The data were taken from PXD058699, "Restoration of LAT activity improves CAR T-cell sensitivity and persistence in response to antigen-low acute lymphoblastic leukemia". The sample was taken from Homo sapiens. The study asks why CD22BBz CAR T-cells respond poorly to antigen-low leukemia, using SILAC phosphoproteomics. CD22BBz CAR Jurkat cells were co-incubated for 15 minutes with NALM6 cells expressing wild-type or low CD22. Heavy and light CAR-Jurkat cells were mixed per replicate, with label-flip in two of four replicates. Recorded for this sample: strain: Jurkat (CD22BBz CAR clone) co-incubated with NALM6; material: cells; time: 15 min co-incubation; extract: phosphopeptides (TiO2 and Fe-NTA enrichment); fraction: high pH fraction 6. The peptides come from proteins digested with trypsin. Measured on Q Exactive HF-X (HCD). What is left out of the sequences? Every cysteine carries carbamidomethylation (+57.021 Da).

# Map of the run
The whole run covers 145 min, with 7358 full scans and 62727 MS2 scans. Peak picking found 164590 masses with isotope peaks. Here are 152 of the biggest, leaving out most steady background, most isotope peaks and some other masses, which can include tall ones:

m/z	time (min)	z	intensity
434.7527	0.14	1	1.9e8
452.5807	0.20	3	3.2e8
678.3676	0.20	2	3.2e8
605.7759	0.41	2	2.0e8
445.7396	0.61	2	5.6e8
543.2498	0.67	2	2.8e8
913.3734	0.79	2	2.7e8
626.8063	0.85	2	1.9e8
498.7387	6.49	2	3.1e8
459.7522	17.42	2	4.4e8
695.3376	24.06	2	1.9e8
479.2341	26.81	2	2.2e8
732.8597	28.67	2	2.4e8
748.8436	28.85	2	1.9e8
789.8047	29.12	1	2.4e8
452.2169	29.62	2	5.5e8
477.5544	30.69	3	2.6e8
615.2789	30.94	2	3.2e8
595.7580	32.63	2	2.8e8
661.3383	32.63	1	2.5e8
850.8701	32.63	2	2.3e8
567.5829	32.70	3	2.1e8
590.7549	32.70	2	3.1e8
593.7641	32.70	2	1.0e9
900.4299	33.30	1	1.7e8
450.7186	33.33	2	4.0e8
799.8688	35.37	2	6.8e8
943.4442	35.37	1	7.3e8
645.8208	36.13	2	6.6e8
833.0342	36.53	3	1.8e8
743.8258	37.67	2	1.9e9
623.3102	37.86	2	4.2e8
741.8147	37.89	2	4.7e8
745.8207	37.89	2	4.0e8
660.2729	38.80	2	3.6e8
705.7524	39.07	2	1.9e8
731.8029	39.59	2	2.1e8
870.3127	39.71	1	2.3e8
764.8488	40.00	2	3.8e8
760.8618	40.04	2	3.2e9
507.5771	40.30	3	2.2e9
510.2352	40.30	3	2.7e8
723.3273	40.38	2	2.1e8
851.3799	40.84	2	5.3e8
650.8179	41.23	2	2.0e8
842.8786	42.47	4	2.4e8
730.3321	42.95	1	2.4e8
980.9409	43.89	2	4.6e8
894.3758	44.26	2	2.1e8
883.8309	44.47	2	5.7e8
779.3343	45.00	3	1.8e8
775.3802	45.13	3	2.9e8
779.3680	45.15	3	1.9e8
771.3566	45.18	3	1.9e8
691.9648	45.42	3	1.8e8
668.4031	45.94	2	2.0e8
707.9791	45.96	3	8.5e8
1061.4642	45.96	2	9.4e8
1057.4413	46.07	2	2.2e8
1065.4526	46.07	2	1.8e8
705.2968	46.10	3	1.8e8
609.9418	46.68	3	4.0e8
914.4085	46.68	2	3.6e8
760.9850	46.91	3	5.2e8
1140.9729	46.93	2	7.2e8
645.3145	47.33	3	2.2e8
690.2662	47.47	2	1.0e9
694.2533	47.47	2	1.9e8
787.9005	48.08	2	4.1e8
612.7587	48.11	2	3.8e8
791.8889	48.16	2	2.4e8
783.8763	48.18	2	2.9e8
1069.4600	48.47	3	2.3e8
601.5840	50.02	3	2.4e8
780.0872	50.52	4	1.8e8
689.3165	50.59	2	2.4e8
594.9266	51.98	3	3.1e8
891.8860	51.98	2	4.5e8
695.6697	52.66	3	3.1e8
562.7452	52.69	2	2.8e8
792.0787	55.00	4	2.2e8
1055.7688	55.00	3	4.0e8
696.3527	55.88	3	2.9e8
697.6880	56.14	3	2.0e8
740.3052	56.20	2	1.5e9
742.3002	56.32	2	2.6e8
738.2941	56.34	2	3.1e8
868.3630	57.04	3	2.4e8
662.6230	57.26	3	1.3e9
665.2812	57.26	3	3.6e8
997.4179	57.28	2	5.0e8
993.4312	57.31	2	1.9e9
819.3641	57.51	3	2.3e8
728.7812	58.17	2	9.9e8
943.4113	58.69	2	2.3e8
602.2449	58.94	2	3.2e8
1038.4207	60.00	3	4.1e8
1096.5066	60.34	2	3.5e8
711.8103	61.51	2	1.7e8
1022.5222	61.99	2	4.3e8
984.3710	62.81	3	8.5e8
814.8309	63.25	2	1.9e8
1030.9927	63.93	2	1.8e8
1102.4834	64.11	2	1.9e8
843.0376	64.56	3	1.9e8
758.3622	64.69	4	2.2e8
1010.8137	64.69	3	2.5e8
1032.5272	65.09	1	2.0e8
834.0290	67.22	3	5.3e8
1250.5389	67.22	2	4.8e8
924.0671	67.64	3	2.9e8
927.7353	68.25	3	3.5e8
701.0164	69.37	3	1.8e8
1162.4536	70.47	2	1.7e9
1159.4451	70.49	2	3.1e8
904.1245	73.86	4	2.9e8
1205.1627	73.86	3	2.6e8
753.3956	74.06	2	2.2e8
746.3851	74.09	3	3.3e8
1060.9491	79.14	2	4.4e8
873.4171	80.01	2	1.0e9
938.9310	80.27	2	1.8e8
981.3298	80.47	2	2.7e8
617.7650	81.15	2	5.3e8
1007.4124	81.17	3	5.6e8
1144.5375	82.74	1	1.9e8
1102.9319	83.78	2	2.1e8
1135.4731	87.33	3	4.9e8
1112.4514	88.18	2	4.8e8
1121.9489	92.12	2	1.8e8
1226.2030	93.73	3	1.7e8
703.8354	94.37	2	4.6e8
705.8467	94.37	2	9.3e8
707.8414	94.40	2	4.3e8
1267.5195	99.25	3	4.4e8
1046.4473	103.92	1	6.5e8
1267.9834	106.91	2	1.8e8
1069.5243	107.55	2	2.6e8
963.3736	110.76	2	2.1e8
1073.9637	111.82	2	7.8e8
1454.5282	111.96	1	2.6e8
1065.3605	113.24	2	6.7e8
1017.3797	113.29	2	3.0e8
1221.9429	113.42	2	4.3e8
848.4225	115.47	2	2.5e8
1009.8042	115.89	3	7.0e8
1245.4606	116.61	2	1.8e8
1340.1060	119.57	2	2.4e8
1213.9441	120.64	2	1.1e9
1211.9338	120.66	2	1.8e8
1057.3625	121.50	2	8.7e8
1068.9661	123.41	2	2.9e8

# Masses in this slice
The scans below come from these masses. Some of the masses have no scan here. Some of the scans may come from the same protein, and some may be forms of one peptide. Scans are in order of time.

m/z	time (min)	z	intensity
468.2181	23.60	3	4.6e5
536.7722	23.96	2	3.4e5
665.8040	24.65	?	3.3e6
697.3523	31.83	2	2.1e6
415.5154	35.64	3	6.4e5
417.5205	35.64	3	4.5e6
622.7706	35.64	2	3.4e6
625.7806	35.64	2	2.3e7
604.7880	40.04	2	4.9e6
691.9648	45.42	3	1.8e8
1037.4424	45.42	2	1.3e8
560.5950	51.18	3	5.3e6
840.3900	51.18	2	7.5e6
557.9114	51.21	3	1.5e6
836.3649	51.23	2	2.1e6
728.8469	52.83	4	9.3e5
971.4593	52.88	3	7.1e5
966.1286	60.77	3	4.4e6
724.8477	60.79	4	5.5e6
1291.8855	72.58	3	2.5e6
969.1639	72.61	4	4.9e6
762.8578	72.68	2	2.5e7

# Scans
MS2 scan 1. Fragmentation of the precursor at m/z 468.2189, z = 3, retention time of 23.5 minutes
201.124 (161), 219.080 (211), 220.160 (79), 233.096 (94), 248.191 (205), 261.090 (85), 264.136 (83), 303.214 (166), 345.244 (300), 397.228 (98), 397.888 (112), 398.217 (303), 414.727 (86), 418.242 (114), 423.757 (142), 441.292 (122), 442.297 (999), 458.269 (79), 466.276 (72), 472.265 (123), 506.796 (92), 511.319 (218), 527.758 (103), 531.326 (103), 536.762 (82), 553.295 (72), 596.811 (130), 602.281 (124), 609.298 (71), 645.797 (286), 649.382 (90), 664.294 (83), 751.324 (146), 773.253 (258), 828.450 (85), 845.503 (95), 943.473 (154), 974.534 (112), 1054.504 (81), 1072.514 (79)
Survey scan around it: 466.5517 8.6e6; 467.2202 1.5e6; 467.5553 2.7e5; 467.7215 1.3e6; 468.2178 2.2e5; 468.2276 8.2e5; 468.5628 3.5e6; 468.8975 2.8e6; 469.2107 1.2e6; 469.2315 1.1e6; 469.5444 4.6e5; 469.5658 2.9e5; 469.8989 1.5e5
Proposed peptide: REEY[+79.9663]DVLDKR
Estimated confidence: 90%
Matched peaks:
y_2	303.21
y_3	418.24
y_4	531.33
b_5	773.25

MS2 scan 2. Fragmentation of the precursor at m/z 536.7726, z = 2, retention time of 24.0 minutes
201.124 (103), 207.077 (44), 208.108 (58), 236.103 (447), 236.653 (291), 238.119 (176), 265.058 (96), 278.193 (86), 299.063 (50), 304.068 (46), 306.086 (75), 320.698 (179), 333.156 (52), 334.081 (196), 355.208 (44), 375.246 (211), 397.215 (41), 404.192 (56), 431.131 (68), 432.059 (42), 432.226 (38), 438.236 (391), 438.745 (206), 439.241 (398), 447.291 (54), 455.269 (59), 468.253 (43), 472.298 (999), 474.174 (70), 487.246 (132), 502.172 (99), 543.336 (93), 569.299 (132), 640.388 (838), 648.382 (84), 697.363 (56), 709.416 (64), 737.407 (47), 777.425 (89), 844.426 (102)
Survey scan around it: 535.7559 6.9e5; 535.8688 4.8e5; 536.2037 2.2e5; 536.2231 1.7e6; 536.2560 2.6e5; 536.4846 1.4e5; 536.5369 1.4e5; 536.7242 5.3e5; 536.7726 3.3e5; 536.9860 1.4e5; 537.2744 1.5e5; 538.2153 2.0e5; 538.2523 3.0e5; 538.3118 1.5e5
Proposed peptide: EVFQTASER[+6.0201]
Estimated confidence: 90%
Matched peaks:
y_3	397.22
y_4	468.25
y_5	569.30
y_6	697.36
y_7	844.43
a_2	201.12

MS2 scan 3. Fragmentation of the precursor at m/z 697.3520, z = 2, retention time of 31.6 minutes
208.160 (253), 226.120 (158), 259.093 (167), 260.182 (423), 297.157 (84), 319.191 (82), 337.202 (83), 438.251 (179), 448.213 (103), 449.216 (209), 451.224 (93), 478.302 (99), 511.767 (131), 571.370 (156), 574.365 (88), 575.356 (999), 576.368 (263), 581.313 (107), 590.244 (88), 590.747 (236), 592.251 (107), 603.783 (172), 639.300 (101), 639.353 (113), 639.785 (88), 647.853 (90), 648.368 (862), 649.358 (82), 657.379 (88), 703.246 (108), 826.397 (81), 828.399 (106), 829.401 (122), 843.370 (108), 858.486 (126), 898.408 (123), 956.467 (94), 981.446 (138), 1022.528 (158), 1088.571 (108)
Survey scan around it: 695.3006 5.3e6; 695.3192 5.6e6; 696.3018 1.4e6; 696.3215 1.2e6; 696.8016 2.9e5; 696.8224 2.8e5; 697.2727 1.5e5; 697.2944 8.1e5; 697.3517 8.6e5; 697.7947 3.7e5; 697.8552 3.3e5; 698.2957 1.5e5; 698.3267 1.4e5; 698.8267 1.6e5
Proposed peptide: R[+6.0201]PSSS[+79.9663]EIITEGK[+4.0251]
Estimated confidence: 25%
Alternatives: R[+6.0201]PS[+79.9663]SSEIITEGK[+4.0251] 25%; R[+6.0201]PSS[+79.9663]SEIITEGK[+4.0251] 20%
Positional isomers that this scan does not fully resolve.
Matched peaks (top candidate):
y_2	208.16
y_3	337.20
y_4	438.25
b_2	260.18
b_7	843.37
b_8	956.47
y_3-H2O	319.19
b_8-H3PO4	858.49
b_10-H3PO4	1088.57
prec-H3PO4²⁺	648.37

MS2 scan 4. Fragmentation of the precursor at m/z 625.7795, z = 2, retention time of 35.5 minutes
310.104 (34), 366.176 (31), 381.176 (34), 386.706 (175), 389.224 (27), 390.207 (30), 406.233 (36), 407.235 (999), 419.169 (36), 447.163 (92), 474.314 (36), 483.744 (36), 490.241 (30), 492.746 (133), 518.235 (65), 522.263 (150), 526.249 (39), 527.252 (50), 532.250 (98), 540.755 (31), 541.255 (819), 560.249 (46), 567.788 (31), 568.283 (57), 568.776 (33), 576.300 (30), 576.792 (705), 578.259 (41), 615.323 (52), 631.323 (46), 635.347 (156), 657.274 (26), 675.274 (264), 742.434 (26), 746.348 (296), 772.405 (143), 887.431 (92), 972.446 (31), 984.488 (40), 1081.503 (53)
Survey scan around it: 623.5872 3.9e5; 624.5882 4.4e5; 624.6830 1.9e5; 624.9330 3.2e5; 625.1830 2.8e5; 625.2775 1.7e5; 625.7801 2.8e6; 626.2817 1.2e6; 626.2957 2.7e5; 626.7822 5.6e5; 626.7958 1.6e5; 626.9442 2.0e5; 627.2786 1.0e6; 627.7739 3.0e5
Proposed peptide: VS[+79.9663]PDHLDPER[+6.0201]
Estimated confidence: 99%
Matched peaks:
y_3	407.24
y_4	522.26
y_5	635.35
y_6	772.41
y_6²⁺	386.71
y_7	887.43
y_8	984.49
y_8²⁺	492.75
y_3-H2O	389.22
y_3-NH3	390.21
y_8-H2O²⁺	483.74
y_9-H3PO4²⁺	527.25
b_4-H3PO4	381.18
b_5-H3PO4	518.24
b_6-H3PO4	631.32
b_7-H3PO4	746.35
b_9-H3PO4	972.45
prec-H3PO4²⁺	576.79
DHL internal	366.18
PDHLD internal	578.26

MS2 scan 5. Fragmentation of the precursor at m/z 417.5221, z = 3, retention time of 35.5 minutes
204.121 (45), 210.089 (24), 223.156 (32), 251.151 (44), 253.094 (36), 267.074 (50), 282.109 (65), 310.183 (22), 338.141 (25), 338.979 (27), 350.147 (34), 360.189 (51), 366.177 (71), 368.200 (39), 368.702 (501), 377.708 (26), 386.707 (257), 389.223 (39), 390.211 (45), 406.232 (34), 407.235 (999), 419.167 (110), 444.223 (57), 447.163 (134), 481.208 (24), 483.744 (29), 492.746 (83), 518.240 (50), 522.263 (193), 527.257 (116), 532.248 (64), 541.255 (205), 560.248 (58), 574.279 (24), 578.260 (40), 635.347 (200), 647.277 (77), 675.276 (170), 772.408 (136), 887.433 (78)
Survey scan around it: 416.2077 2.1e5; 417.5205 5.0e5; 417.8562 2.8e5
The same neutral mass as scan 4, at another charge and at about the same time. The peaks in common include scan 4's y_3, y_4, y_5, y_6, y_6²⁺, y_7 and y_8²⁺.
Proposed peptide: VS[+79.9663]PDHLDPER[+6.0201]
Estimated confidence: 99%
Matched peaks:
y_2	310.18
y_3	407.24
y_3²⁺	204.12
y_4	522.26
y_5	635.35
y_6	772.41
y_6²⁺	386.71
y_7	887.43
y_7²⁺	444.22
y_8²⁺	492.75
b_2	267.07
y_3-H2O	389.22
y_3-NH3	390.21
y_8-H2O²⁺	483.74
y_9-H3PO4²⁺	527.26
b_5-H3PO4	518.24
HL-CO internal	223.16
HL internal	251.15
DH internal	253.09
PDH internal	350.15
DHL internal	366.18
DHLD internal	481.21
PDHLD internal	578.26

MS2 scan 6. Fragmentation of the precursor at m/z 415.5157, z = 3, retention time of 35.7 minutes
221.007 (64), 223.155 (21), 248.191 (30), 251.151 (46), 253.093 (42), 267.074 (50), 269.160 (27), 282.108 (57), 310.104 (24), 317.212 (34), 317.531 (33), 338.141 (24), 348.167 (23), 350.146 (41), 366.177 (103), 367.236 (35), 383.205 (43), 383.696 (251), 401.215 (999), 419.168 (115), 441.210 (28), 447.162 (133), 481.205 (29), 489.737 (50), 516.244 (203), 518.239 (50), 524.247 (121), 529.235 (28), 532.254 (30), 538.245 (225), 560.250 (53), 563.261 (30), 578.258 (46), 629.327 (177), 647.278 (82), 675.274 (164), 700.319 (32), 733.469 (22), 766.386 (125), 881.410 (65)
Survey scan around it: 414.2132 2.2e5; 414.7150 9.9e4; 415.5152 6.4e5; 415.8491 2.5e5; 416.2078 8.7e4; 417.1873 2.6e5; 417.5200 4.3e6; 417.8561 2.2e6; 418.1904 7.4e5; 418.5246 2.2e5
Compared with scan 4, the neutral mass is about 6.02 Da lighter. Moved by the same mass, divided by the ion's charge: scan 4's y_3 to 401.22, y_4 to 516.24, y_5 to 629.33, y_6 to 766.39, y_6²⁺ to 383.70.
Proposed peptide: VS[+79.9663]PDHLDPER
Estimated confidence: 99%
Matched peaks:
y_3	401.22
y_4	516.24
y_5	629.33
y_6	766.39
y_6²⁺	383.70
y_7	881.41
y_7²⁺	441.21
y_8²⁺	489.74
b_2	267.07
y_3-H2O	383.21
y_9-H3PO4²⁺	524.25
b_5-H3PO4	518.24
HL-CO internal	223.16
HL internal	251.15
DH internal	253.09
PDH internal	350.15
DHL internal	366.18
DHLD internal	481.21
PDHLD internal	578.26

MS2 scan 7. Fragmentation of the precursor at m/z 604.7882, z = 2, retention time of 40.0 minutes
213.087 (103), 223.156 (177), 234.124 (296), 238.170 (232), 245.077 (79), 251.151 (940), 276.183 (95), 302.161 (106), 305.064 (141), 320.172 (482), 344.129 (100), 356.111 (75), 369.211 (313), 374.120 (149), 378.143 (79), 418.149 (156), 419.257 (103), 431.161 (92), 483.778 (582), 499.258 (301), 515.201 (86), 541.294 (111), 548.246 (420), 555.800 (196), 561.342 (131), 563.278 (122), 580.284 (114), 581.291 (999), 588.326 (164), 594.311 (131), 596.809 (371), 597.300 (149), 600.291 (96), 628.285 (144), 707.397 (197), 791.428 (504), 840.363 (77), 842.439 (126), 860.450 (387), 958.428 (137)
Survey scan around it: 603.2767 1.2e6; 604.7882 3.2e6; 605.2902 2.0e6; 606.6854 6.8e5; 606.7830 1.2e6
Proposed peptide: IHS[+79.9663]PIPDMSK[+4.0251]
Estimated confidence: 99%
Matched peaks:
y_2	238.17
y_3	369.21
y_5	581.29
y_7	791.43
y_8	958.43
y_9²⁺	548.25
b_2	251.15
b_3	418.15
b_4	515.20
b_5	628.29
b_7	840.36
y_5-H2O	563.28
y_8-H3PO4	860.45
y_9-H3PO4²⁺	499.26
b_3-H3PO4	320.17
a_2	223.16
a_5	600.29
prec-H3PO4²⁺	555.80
PD internal	213.09
HS[+79.9663] internal	305.06
PDM internal	344.13
S[+79.9663]PI internal	378.14
PDMS internal	431.16

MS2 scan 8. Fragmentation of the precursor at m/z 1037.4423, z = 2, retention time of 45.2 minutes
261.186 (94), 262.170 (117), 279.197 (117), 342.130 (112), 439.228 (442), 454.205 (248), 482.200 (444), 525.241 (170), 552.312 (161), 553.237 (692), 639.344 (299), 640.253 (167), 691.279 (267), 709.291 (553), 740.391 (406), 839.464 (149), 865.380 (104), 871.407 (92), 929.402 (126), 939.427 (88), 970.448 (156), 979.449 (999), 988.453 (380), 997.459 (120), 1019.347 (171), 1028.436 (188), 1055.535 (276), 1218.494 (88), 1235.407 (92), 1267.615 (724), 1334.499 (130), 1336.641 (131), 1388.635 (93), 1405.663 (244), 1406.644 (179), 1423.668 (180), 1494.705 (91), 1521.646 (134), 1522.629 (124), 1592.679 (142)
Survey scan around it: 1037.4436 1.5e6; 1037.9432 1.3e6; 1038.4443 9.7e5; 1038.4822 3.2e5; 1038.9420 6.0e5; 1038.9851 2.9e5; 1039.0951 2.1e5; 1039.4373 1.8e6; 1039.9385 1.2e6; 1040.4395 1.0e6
Proposed peptide: SEAGHASS[+79.9663]PDSEVTSLCQK[+4.0251]
Estimated confidence: 95%
Alternatives: SEAGHAS[+79.9663]SPDSEVTSLCQK[+4.0251] 5%
Positional isomers that this scan does not fully resolve.
Matched peaks (top candidate):
y_2	279.20
y_3	439.23
y_4	552.31
y_5	639.34
y_6	740.39
y_7	839.46
y_9	1055.54
y_11	1267.62
y_13	1521.65
y_14	1592.68
y_15²⁺	865.38
y_17²⁺	929.40
b_5	482.20
b_6	553.24
b_10	1019.35
b_13	1334.50
y_2-H2O	261.19
y_2-NH3	262.17
y_12-H3PO4	1336.64
y_13-H3PO4	1423.67
y_14-H3PO4	1494.71
b_8-H3PO4	709.29
a_5	454.21
a_6	525.24
prec-H3PO4²⁺	988.45
prec-H2O²⁺	1028.44

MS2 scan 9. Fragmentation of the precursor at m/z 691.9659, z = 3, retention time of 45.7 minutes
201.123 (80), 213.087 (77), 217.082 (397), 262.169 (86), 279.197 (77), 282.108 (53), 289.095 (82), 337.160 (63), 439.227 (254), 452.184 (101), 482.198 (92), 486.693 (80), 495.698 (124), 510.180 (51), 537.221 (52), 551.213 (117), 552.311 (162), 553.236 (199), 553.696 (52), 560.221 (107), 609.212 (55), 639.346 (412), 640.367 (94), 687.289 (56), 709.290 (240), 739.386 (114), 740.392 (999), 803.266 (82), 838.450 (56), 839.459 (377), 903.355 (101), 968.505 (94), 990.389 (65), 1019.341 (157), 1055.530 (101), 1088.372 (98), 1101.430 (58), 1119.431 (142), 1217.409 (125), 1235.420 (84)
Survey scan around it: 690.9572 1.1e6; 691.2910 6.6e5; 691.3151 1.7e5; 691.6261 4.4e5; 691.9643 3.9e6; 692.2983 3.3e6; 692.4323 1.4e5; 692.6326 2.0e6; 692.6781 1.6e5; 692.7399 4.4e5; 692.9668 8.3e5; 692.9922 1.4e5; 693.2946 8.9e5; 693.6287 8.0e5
Same neutral mass as scan 8, in a different charge state. The peaks in common include scan 8's b_10, y_2, y_3, y_4, y_5, y_6, y_7 and y_9.
Proposed peptide: SEAGHASS[+79.9663]PDSEVTSLCQK[+4.0251]
Estimated confidence: 75%
Alternatives: SEAGHAS[+79.9663]SPDSEVTSLCQK[+4.0251] 20%
Positional isomers that this scan does not fully resolve.
Matched peaks (top candidate):
y_2	279.20
y_3	439.23
y_4	552.31
y_5	639.35
y_6	740.39
y_7	839.46
y_8	968.51
y_9	1055.53
b_2	217.08
b_5	482.20
b_6	553.24
b_10	1019.34
b_10²⁺	510.18
b_11²⁺	553.70
b_12	1235.42
y_2-NH3	262.17
b_8-H3PO4	709.29
b_11-H2O	1088.37
b_12-H2O	1217.41
b_12-H2O²⁺	609.21
VT internal	201.12
PD internal	213.09
CQ internal	289.10
AGHA internal	337.16

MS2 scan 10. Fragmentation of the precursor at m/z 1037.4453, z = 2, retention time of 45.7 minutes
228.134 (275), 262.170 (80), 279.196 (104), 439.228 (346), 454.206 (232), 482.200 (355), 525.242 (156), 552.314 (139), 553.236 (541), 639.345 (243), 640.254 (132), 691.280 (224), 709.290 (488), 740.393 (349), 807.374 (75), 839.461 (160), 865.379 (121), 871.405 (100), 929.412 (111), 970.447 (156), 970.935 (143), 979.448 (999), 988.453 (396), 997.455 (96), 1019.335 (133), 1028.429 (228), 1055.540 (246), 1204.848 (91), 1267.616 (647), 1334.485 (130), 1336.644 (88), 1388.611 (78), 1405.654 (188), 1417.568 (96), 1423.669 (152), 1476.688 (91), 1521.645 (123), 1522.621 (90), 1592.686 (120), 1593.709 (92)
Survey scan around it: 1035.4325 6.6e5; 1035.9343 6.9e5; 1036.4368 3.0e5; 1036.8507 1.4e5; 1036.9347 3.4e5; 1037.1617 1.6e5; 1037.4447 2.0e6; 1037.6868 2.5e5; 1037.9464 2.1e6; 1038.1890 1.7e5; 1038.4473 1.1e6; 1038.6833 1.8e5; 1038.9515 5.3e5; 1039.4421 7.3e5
Same precursor as scan 8. Shared peaks include scan 8's y_6, y_7, y_9, y_11, y_13, y_14, y_15²⁺ and y_17²⁺.
Proposed peptide: SEAGHASS[+79.9663]PDSEVTSLCQK[+4.0251]
Estimated confidence: 90%
Alternatives: SEAGHAS[+79.9663]SPDSEVTSLCQK[+4.0251] 5%
Positional isomers that this scan does not fully resolve.
Matched peaks (top candidate):
y_2	279.20
y_3	439.23
y_4	552.31
y_5	639.35
y_6	740.39
y_7	839.46
y_9	1055.54
y_11	1267.62
y_13	1521.65
y_14	1592.69
y_15²⁺	865.38
y_17²⁺	929.41
b_5	482.20
b_6	553.24
b_13	1334.49
y_2-NH3	262.17
y_12-H3PO4	1336.64
y_13-H3PO4	1423.67
b_8-H3PO4	709.29
a_5	454.21
a_6	525.24
prec-H3PO4²⁺	988.45
prec-H2O²⁺	1028.43

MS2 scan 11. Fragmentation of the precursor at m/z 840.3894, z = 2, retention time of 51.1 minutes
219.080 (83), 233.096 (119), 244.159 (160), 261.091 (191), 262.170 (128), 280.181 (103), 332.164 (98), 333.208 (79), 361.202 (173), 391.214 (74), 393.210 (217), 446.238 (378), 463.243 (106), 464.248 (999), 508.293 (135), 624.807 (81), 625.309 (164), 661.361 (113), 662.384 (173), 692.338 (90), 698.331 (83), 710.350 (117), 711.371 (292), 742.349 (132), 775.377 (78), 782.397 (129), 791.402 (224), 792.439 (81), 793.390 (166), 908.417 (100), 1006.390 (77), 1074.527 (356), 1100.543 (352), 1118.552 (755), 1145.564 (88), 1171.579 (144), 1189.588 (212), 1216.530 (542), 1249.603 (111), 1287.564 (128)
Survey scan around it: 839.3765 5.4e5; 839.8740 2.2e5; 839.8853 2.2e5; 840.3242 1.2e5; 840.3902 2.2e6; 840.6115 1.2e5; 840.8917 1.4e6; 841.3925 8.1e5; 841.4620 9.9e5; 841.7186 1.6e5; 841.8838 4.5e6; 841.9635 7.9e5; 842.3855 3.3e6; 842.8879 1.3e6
Proposed peptide: MEK[+4.0251]APIDTS[+79.9663]DVEEK[+4.0251]
Estimated confidence: 85%
Alternatives: MEK[+4.0251]APIDT[+79.9663]SDVEEK[+4.0251] 10%
Positional isomers that this scan does not fully resolve.
Matched peaks (top candidate):
y_2	280.18
y_4	508.29
y_8	1006.39
y_10	1216.53
y_11	1287.56
y_12²⁺	710.35
b_2	261.09
b_3	393.21
b_4	464.25
y_2-H2O	262.17
y_3-H2O	391.21
y_6-H3PO4	692.34
y_7-H3PO4	793.39
y_8-H3PO4	908.42
y_10-H3PO4	1118.55
y_11-H3PO4	1189.59
y_12-H3PO4²⁺	661.36
b_4-H2O	446.24
a_2	233.10
prec-H3PO4²⁺	791.40
EK[+4.0251]A internal	333.21

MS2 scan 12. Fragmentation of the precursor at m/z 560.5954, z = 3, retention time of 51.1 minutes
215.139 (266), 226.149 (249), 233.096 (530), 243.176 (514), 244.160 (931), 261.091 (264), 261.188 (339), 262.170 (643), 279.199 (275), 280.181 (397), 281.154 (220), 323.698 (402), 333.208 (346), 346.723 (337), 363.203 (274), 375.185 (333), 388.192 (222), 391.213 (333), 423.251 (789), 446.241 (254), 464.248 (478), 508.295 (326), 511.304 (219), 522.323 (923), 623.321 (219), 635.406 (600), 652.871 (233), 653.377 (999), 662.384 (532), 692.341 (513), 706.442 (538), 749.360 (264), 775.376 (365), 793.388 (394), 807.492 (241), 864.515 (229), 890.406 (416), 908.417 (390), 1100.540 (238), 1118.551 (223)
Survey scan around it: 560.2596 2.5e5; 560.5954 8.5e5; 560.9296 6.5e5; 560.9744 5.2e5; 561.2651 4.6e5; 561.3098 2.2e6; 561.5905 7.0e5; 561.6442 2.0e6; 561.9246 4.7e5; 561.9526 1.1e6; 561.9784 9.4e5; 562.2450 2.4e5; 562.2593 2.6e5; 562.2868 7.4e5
The same neutral mass as scan 11, at another charge and at about the same time. Shared peaks include scan 11's b_2, b_4, y_2 and y_4.
Proposed peptide: MEK[+4.0251]APIDTS[+79.9663]DVEEK[+4.0251]
Estimated confidence: 80%
Alternatives: MEK[+4.0251]APIDT[+79.9663]SDVEEK[+4.0251] 20%
Positional isomers that this scan does not fully resolve.
Matched peaks (top candidate):
y_2	280.18
y_4	508.30
y_5	623.32
b_2	261.09
b_4	464.25
b_5²⁺	281.15
y_2-H2O	262.17
y_3-H2O	391.21
y_6-H3PO4	692.34
y_7-H3PO4	793.39
y_8-H3PO4	908.42
y_10-H3PO4	1118.55
b_4-H2O	446.24
a_2	233.10
EK[+4.0251]A internal	333.21

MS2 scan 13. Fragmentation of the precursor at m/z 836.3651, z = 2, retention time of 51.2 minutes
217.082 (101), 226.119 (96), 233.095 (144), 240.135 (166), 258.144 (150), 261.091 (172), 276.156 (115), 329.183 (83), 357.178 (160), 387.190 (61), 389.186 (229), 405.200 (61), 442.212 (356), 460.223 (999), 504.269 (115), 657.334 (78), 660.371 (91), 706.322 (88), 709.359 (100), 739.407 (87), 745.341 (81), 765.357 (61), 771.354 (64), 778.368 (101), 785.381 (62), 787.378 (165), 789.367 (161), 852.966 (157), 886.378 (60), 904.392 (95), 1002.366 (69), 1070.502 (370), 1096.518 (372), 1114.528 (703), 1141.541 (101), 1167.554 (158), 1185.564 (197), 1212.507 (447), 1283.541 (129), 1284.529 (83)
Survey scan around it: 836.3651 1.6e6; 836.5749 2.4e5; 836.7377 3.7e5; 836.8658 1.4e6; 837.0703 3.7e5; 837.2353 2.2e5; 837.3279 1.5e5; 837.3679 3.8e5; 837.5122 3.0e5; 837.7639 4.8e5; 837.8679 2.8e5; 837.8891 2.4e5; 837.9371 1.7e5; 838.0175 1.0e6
Proposed peptide: MEKAPIDTS[+79.9663]DVEEK
Estimated confidence: 85%
Alternatives: MEKAPIDT[+79.9663]SDVEEK 10%
Positional isomers that this scan does not fully resolve.
Matched peaks (top candidate):
y_2	276.16
y_3	405.20
y_4	504.27
y_8	1002.37
y_10	1212.51
y_11	1283.54
y_12²⁺	706.32
b_2	261.09
b_3	389.19
b_4	460.22
b_7	785.38
y_2-H2O	258.14
y_3-H2O	387.19
y_7-H3PO4	789.37
y_8-H3PO4	904.39
y_10-H3PO4	1114.53
y_11-H3PO4	1185.56
y_12-H3PO4²⁺	657.33
b_4-H2O	442.21
a_2	233.10
prec-H3PO4²⁺	787.38
DT internal	217.08
EKA internal	329.18

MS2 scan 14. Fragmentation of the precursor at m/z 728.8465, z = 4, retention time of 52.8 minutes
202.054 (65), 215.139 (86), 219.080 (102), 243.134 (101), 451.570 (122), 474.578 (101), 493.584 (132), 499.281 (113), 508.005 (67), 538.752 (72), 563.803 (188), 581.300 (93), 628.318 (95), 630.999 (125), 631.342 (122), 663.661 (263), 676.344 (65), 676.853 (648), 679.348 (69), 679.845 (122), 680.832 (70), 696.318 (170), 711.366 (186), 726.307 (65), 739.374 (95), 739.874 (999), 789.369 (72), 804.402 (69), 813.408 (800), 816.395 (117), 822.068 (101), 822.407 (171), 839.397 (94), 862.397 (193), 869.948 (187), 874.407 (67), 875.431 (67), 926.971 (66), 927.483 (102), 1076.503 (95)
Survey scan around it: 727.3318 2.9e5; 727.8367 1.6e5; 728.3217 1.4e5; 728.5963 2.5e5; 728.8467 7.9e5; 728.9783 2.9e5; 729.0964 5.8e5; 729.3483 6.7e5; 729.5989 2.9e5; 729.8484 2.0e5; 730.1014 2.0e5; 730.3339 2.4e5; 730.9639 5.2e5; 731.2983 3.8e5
Proposed peptide: AM[+15.9949]K[+4.0251]PPGGESSNLFGS[+79.9663]PEEATPSSR[+6.0201]PNR[+6.0201]
Estimated confidence: 90%
Matched peaks:
y_9²⁺	499.28
y_10²⁺	563.80
y_11²⁺	628.32
y_12²⁺	676.85
y_12³⁺	451.57
y_15²⁺	862.40
b_2	219.08
b_9	875.43
b_11	1076.50
b_11²⁺	538.75
y_13-H3PO4²⁺	711.37
y_14-H3PO4²⁺	739.87
y_15-H3PO4²⁺	813.41
y_16-H3PO4²⁺	869.95
y_17-H3PO4²⁺	926.97

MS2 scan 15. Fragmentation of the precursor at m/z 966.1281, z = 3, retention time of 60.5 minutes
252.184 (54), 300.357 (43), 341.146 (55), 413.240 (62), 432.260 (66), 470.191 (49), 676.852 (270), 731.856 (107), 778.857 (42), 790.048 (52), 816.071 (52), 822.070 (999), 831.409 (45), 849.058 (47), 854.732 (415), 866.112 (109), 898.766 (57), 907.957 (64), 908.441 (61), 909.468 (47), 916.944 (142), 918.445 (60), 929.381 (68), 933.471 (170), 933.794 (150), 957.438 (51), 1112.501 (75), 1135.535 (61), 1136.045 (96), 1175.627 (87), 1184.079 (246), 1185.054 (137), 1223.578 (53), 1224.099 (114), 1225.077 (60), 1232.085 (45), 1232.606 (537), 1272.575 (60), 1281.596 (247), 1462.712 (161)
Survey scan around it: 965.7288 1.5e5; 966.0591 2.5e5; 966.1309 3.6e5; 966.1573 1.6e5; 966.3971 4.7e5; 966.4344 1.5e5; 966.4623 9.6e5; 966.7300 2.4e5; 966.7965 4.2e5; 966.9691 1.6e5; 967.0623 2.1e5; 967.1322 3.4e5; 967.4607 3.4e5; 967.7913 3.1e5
Proposed peptide: AMK[+4.0251]PPGGESSNLFGS[+79.9663]PEEATPSSR[+6.0201]PNR[+6.0201]
Estimated confidence: 40%
Alternatives: AMK[+4.0251]PPGGESS[+79.9663]NLFGSPEEATPSSR[+6.0201]PNR[+6.0201] 10%; AMK[+4.0251]PPGGES[+79.9663]SNLFGSPEEATPSSR[+6.0201]PNR[+6.0201] 10%
Positional isomers that this scan does not fully resolve.
Matched peaks (top candidate):
y_7²⁺	413.24
y_12²⁺	676.85
y_24²⁺	1281.60
y_24³⁺	854.73
y_25³⁺	898.77
b_4	432.26
y_22-H3PO4²⁺	1135.54
y_23-H3PO4²⁺	1184.08
y_24-H3PO4²⁺	1232.61
y_24-H2O²⁺	1272.58
prec-H3PO4³⁺	933.47
PGGE internal	341.15
y_22-H3PO4²⁺+i	1136.05

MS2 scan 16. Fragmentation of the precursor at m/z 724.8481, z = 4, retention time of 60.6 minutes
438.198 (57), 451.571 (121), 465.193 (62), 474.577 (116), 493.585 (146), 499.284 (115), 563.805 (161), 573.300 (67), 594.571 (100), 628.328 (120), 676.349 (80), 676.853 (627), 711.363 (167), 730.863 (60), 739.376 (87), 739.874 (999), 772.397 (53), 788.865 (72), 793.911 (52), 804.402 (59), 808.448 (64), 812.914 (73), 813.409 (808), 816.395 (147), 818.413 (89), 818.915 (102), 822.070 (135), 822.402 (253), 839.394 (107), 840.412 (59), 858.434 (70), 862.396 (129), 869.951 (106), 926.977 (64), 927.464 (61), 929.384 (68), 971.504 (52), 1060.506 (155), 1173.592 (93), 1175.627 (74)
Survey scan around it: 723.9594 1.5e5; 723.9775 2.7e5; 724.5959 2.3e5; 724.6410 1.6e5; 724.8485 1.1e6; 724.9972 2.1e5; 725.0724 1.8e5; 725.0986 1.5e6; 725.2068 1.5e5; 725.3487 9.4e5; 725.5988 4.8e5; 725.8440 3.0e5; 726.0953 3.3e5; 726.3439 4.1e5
Relative to scan 14, this peptide measures about 15.99 Da lighter. Shared peaks include that scan's y_9²⁺, y_10²⁺, y_11²⁺, y_12²⁺, y_12³⁺ and y_15²⁺. Shifted by that mass: that scan's b_11 to 1060.51.
Proposed peptide: AMK[+4.0251]PPGGESSNLFGS[+79.9663]PEEATPSSR[+6.0201]PNR[+6.0201]
Estimated confidence: 90%
Matched peaks:
y_9²⁺	499.28
y_10²⁺	563.81
y_11²⁺	628.33
y_12²⁺	676.85
y_12³⁺	451.57
y_14²⁺	788.87
y_15²⁺	862.40
b_8	772.40
b_11	1060.51
b_12	1173.59
y_7-NH3	808.45
y_13-H3PO4²⁺	711.36
y_14-H3PO4²⁺	739.87
y_15-H3PO4²⁺	813.41
y_16-H3PO4²⁺	869.95
y_17-H3PO4²⁺	926.98
PPGGE internal	438.20

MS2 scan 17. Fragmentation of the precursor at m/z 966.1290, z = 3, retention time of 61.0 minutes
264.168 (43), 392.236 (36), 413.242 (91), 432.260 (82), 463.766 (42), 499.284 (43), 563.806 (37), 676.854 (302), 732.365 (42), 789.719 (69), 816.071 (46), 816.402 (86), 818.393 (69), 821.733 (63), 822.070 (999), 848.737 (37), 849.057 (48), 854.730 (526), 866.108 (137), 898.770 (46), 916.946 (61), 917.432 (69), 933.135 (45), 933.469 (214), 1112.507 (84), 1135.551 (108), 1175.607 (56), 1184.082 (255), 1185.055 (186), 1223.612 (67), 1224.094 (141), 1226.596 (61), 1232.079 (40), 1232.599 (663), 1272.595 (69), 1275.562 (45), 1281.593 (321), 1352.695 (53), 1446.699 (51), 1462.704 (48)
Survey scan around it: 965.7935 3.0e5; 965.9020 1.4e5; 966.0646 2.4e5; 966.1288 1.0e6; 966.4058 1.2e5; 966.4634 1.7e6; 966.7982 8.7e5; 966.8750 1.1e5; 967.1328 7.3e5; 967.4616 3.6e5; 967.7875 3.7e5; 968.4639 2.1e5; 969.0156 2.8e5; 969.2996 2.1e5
Same neutral mass as scan 16, at another charge and at about the same time. The peaks in common include that scan's y_9²⁺, y_10²⁺ and y_12²⁺.
Proposed peptide: AMK[+4.0251]PPGGESSNLFGS[+79.9663]PEEATPSSR[+6.0201]PNR[+6.0201]
Estimated confidence: 65%
Alternatives: AMK[+4.0251]PPGGES[+79.9663]SNLFGSPEEATPSSR[+6.0201]PNR[+6.0201] 10%; AMK[+4.0251]PPGGESS[+79.9663]NLFGSPEEATPSSR[+6.0201]PNR[+6.0201] 10%
Positional isomers that this scan does not fully resolve.
Matched peaks (top candidate):
y_3	392.24
y_7²⁺	413.24
y_8²⁺	463.77
y_9²⁺	499.28
y_10²⁺	563.81
y_12	1352.70
y_12²⁺	676.85
y_24²⁺	1281.59
y_24³⁺	854.73
y_25³⁺	898.77
b_4	432.26
y_22-H3PO4²⁺	1135.55
y_23-H3PO4²⁺	1184.08
y_24-H3PO4²⁺	1232.60
y_24-H2O²⁺	1272.60
b_15-H3PO4	1446.70
prec-H3PO4³⁺	933.47
MK[+4.0251] internal	264.17

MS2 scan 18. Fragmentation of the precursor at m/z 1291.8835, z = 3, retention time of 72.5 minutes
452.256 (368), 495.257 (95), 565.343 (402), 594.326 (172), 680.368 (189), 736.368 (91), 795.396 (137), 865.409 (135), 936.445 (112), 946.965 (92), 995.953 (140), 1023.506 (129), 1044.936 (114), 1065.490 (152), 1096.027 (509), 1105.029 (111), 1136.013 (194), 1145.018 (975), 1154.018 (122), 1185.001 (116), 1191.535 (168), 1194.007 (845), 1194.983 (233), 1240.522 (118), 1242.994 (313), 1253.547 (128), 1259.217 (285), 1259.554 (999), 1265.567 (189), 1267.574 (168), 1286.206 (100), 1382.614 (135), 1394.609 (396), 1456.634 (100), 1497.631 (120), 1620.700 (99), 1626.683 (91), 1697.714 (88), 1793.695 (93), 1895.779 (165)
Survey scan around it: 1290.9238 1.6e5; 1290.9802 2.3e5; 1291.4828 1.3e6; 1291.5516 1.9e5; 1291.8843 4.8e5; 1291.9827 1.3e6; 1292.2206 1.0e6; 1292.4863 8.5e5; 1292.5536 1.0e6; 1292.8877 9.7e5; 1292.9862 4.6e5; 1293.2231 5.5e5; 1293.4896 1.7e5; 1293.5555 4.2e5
Proposed peptide: ADVLEAHEAEAEEPEAGK[+4.0251]S[+79.9663]EAEDDEDEVDDLPSSR[+6.0201]
Estimated confidence: 99%
Matched peaks:
y_4	452.26
y_5	565.34
y_6	680.37
y_7	795.40
y_9	1023.51
y_11	1267.57
y_12	1382.61
y_13	1497.63
y_14	1626.68
y_15	1697.71
y_22²⁺	1240.52
b_7	736.37
b_8	865.41
b_9	936.45
b_10	1065.49
b_12	1265.57
b_13	1394.61
b_15	1620.70
y_17-H3PO4	1895.78
y_22-H3PO4²⁺	1191.54
prec-H3PO4³⁺	1259.22
prec-NH3³⁺	1286.21
prec-H3PO4³⁺+i	1259.55

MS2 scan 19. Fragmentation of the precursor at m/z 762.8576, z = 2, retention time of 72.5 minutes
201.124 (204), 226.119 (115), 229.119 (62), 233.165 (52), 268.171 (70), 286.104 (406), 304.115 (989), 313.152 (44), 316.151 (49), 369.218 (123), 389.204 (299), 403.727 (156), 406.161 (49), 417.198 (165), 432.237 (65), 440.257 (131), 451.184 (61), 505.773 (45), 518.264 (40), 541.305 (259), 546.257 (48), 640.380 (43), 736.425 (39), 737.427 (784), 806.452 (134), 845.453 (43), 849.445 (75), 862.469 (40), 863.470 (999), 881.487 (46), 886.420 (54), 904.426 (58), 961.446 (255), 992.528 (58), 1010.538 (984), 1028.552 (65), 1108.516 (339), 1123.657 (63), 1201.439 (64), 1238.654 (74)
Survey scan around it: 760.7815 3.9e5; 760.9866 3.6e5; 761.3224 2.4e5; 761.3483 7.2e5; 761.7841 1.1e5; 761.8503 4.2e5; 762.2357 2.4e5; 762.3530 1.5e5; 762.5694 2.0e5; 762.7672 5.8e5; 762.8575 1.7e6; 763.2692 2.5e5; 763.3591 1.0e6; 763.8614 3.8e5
Proposed peptide: TSDIFGS[+79.9663]PVTATSR[+6.0201]
Estimated confidence: 99%
Matched peaks:
y_2	268.17
y_3	369.22
y_4	440.26
y_5	541.31
y_6	640.38
y_7	737.43
y_8	904.43
y_9	961.45
y_10	1108.52
b_3	304.12
b_4	417.20
y_8-H3PO4	806.45
y_8-H3PO4²⁺	403.73
y_9-H3PO4	863.47
y_9-H3PO4²⁺	432.24
y_10-H3PO4	1010.54
y_10-H3PO4²⁺	505.77
y_12-H3PO4	1238.65
b_3-H2O	286.10
b_5-H2O	546.26
a_4	389.20
VT internal	201.12
DI internal	229.12
SDI internal	316.15

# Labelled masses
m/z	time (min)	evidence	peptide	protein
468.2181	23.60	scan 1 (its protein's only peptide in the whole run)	REEY[+79.9663]DVLDKR	CD247 (rests on one peptide)
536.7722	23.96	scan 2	EVFQTASER[+6.0201]	MMS19
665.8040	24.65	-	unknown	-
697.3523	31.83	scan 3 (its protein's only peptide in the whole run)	R[+6.0201]PSSS[+79.9663]EIITEGK[+4.0251] (only a guess)	SENP7, if the peptide is right (rests on one peptide)
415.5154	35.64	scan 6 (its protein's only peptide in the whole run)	VS[+79.9663]PDHLDPER	ZFYVE26 (rests on one peptide)
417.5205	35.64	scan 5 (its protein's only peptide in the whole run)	VS[+79.9663]PDHLDPER[+6.0201]	ZFYVE26 (rests on one peptide)
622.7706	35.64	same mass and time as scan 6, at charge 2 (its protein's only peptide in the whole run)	VS[+79.9663]PDHLDPER	ZFYVE26 (rests on one peptide)
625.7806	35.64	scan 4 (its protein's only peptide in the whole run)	VS[+79.9663]PDHLDPER[+6.0201]	ZFYVE26 (rests on one peptide)
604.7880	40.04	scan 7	IHS[+79.9663]PIPDMSK[+4.0251]	ZCCHC8
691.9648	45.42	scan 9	SEAGHASS[+79.9663]PDSEVTSLCQK[+4.0251] (site uncertain)	ZCCHC8
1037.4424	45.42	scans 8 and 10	SEAGHASS[+79.9663]PDSEVTSLCQK[+4.0251] (site uncertain)	ZCCHC8
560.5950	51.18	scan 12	MEK[+4.0251]APIDTS[+79.9663]DVEEK[+4.0251] (site uncertain)	EXOSC9
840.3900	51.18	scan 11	MEK[+4.0251]APIDTS[+79.9663]DVEEK[+4.0251] (site uncertain)	EXOSC9
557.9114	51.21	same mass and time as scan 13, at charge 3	MEKAPIDTS[+79.9663]DVEEK (site uncertain)	EXOSC9
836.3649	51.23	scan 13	MEKAPIDTS[+79.9663]DVEEK (site uncertain)	EXOSC9
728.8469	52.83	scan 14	AM[+15.9949]K[+4.0251]PPGGESSNLFGS[+79.9663]PEEATPSSR[+6.0201]PNR[+6.0201]	JPT2
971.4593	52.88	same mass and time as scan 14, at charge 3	AM[+15.9949]K[+4.0251]PPGGESSNLFGS[+79.9663]PEEATPSSR[+6.0201]PNR[+6.0201]	JPT2
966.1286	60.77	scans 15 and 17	AMK[+4.0251]PPGGESSNLFGS[+79.9663]PEEATPSSR[+6.0201]PNR[+6.0201] (site uncertain)	JPT2
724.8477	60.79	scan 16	AMK[+4.0251]PPGGESSNLFGS[+79.9663]PEEATPSSR[+6.0201]PNR[+6.0201]	JPT2
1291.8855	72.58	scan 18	ADVLEAHEAEAEEPEAGK[+4.0251]S[+79.9663]EAEDDEDEVDDLPSSR[+6.0201]	KSR1
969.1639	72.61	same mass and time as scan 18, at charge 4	ADVLEAHEAEAEEPEAGK[+4.0251]S[+79.9663]EAEDDEDEVDDLPSSR[+6.0201]	KSR1
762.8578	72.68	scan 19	TSDIFGS[+79.9663]PVTATSR[+6.0201]	JPT2

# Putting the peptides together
- Scans 7, 8, 9 and 10: 2 peptides of Zinc finger CCHC domain-containing protein 8 (ZCCHC8, Q6NZY4). These scans cover residues 591-609 and 656-665 of its 707 residues.
- Scans 14, 16, 17 and 19: 2 peptides of Jupiter microtubule associated homolog 2 (JPT2, Q9H910). These scans cover residues 16-42 and 91-104 of its 190 residues. Scan 15 may belong here too.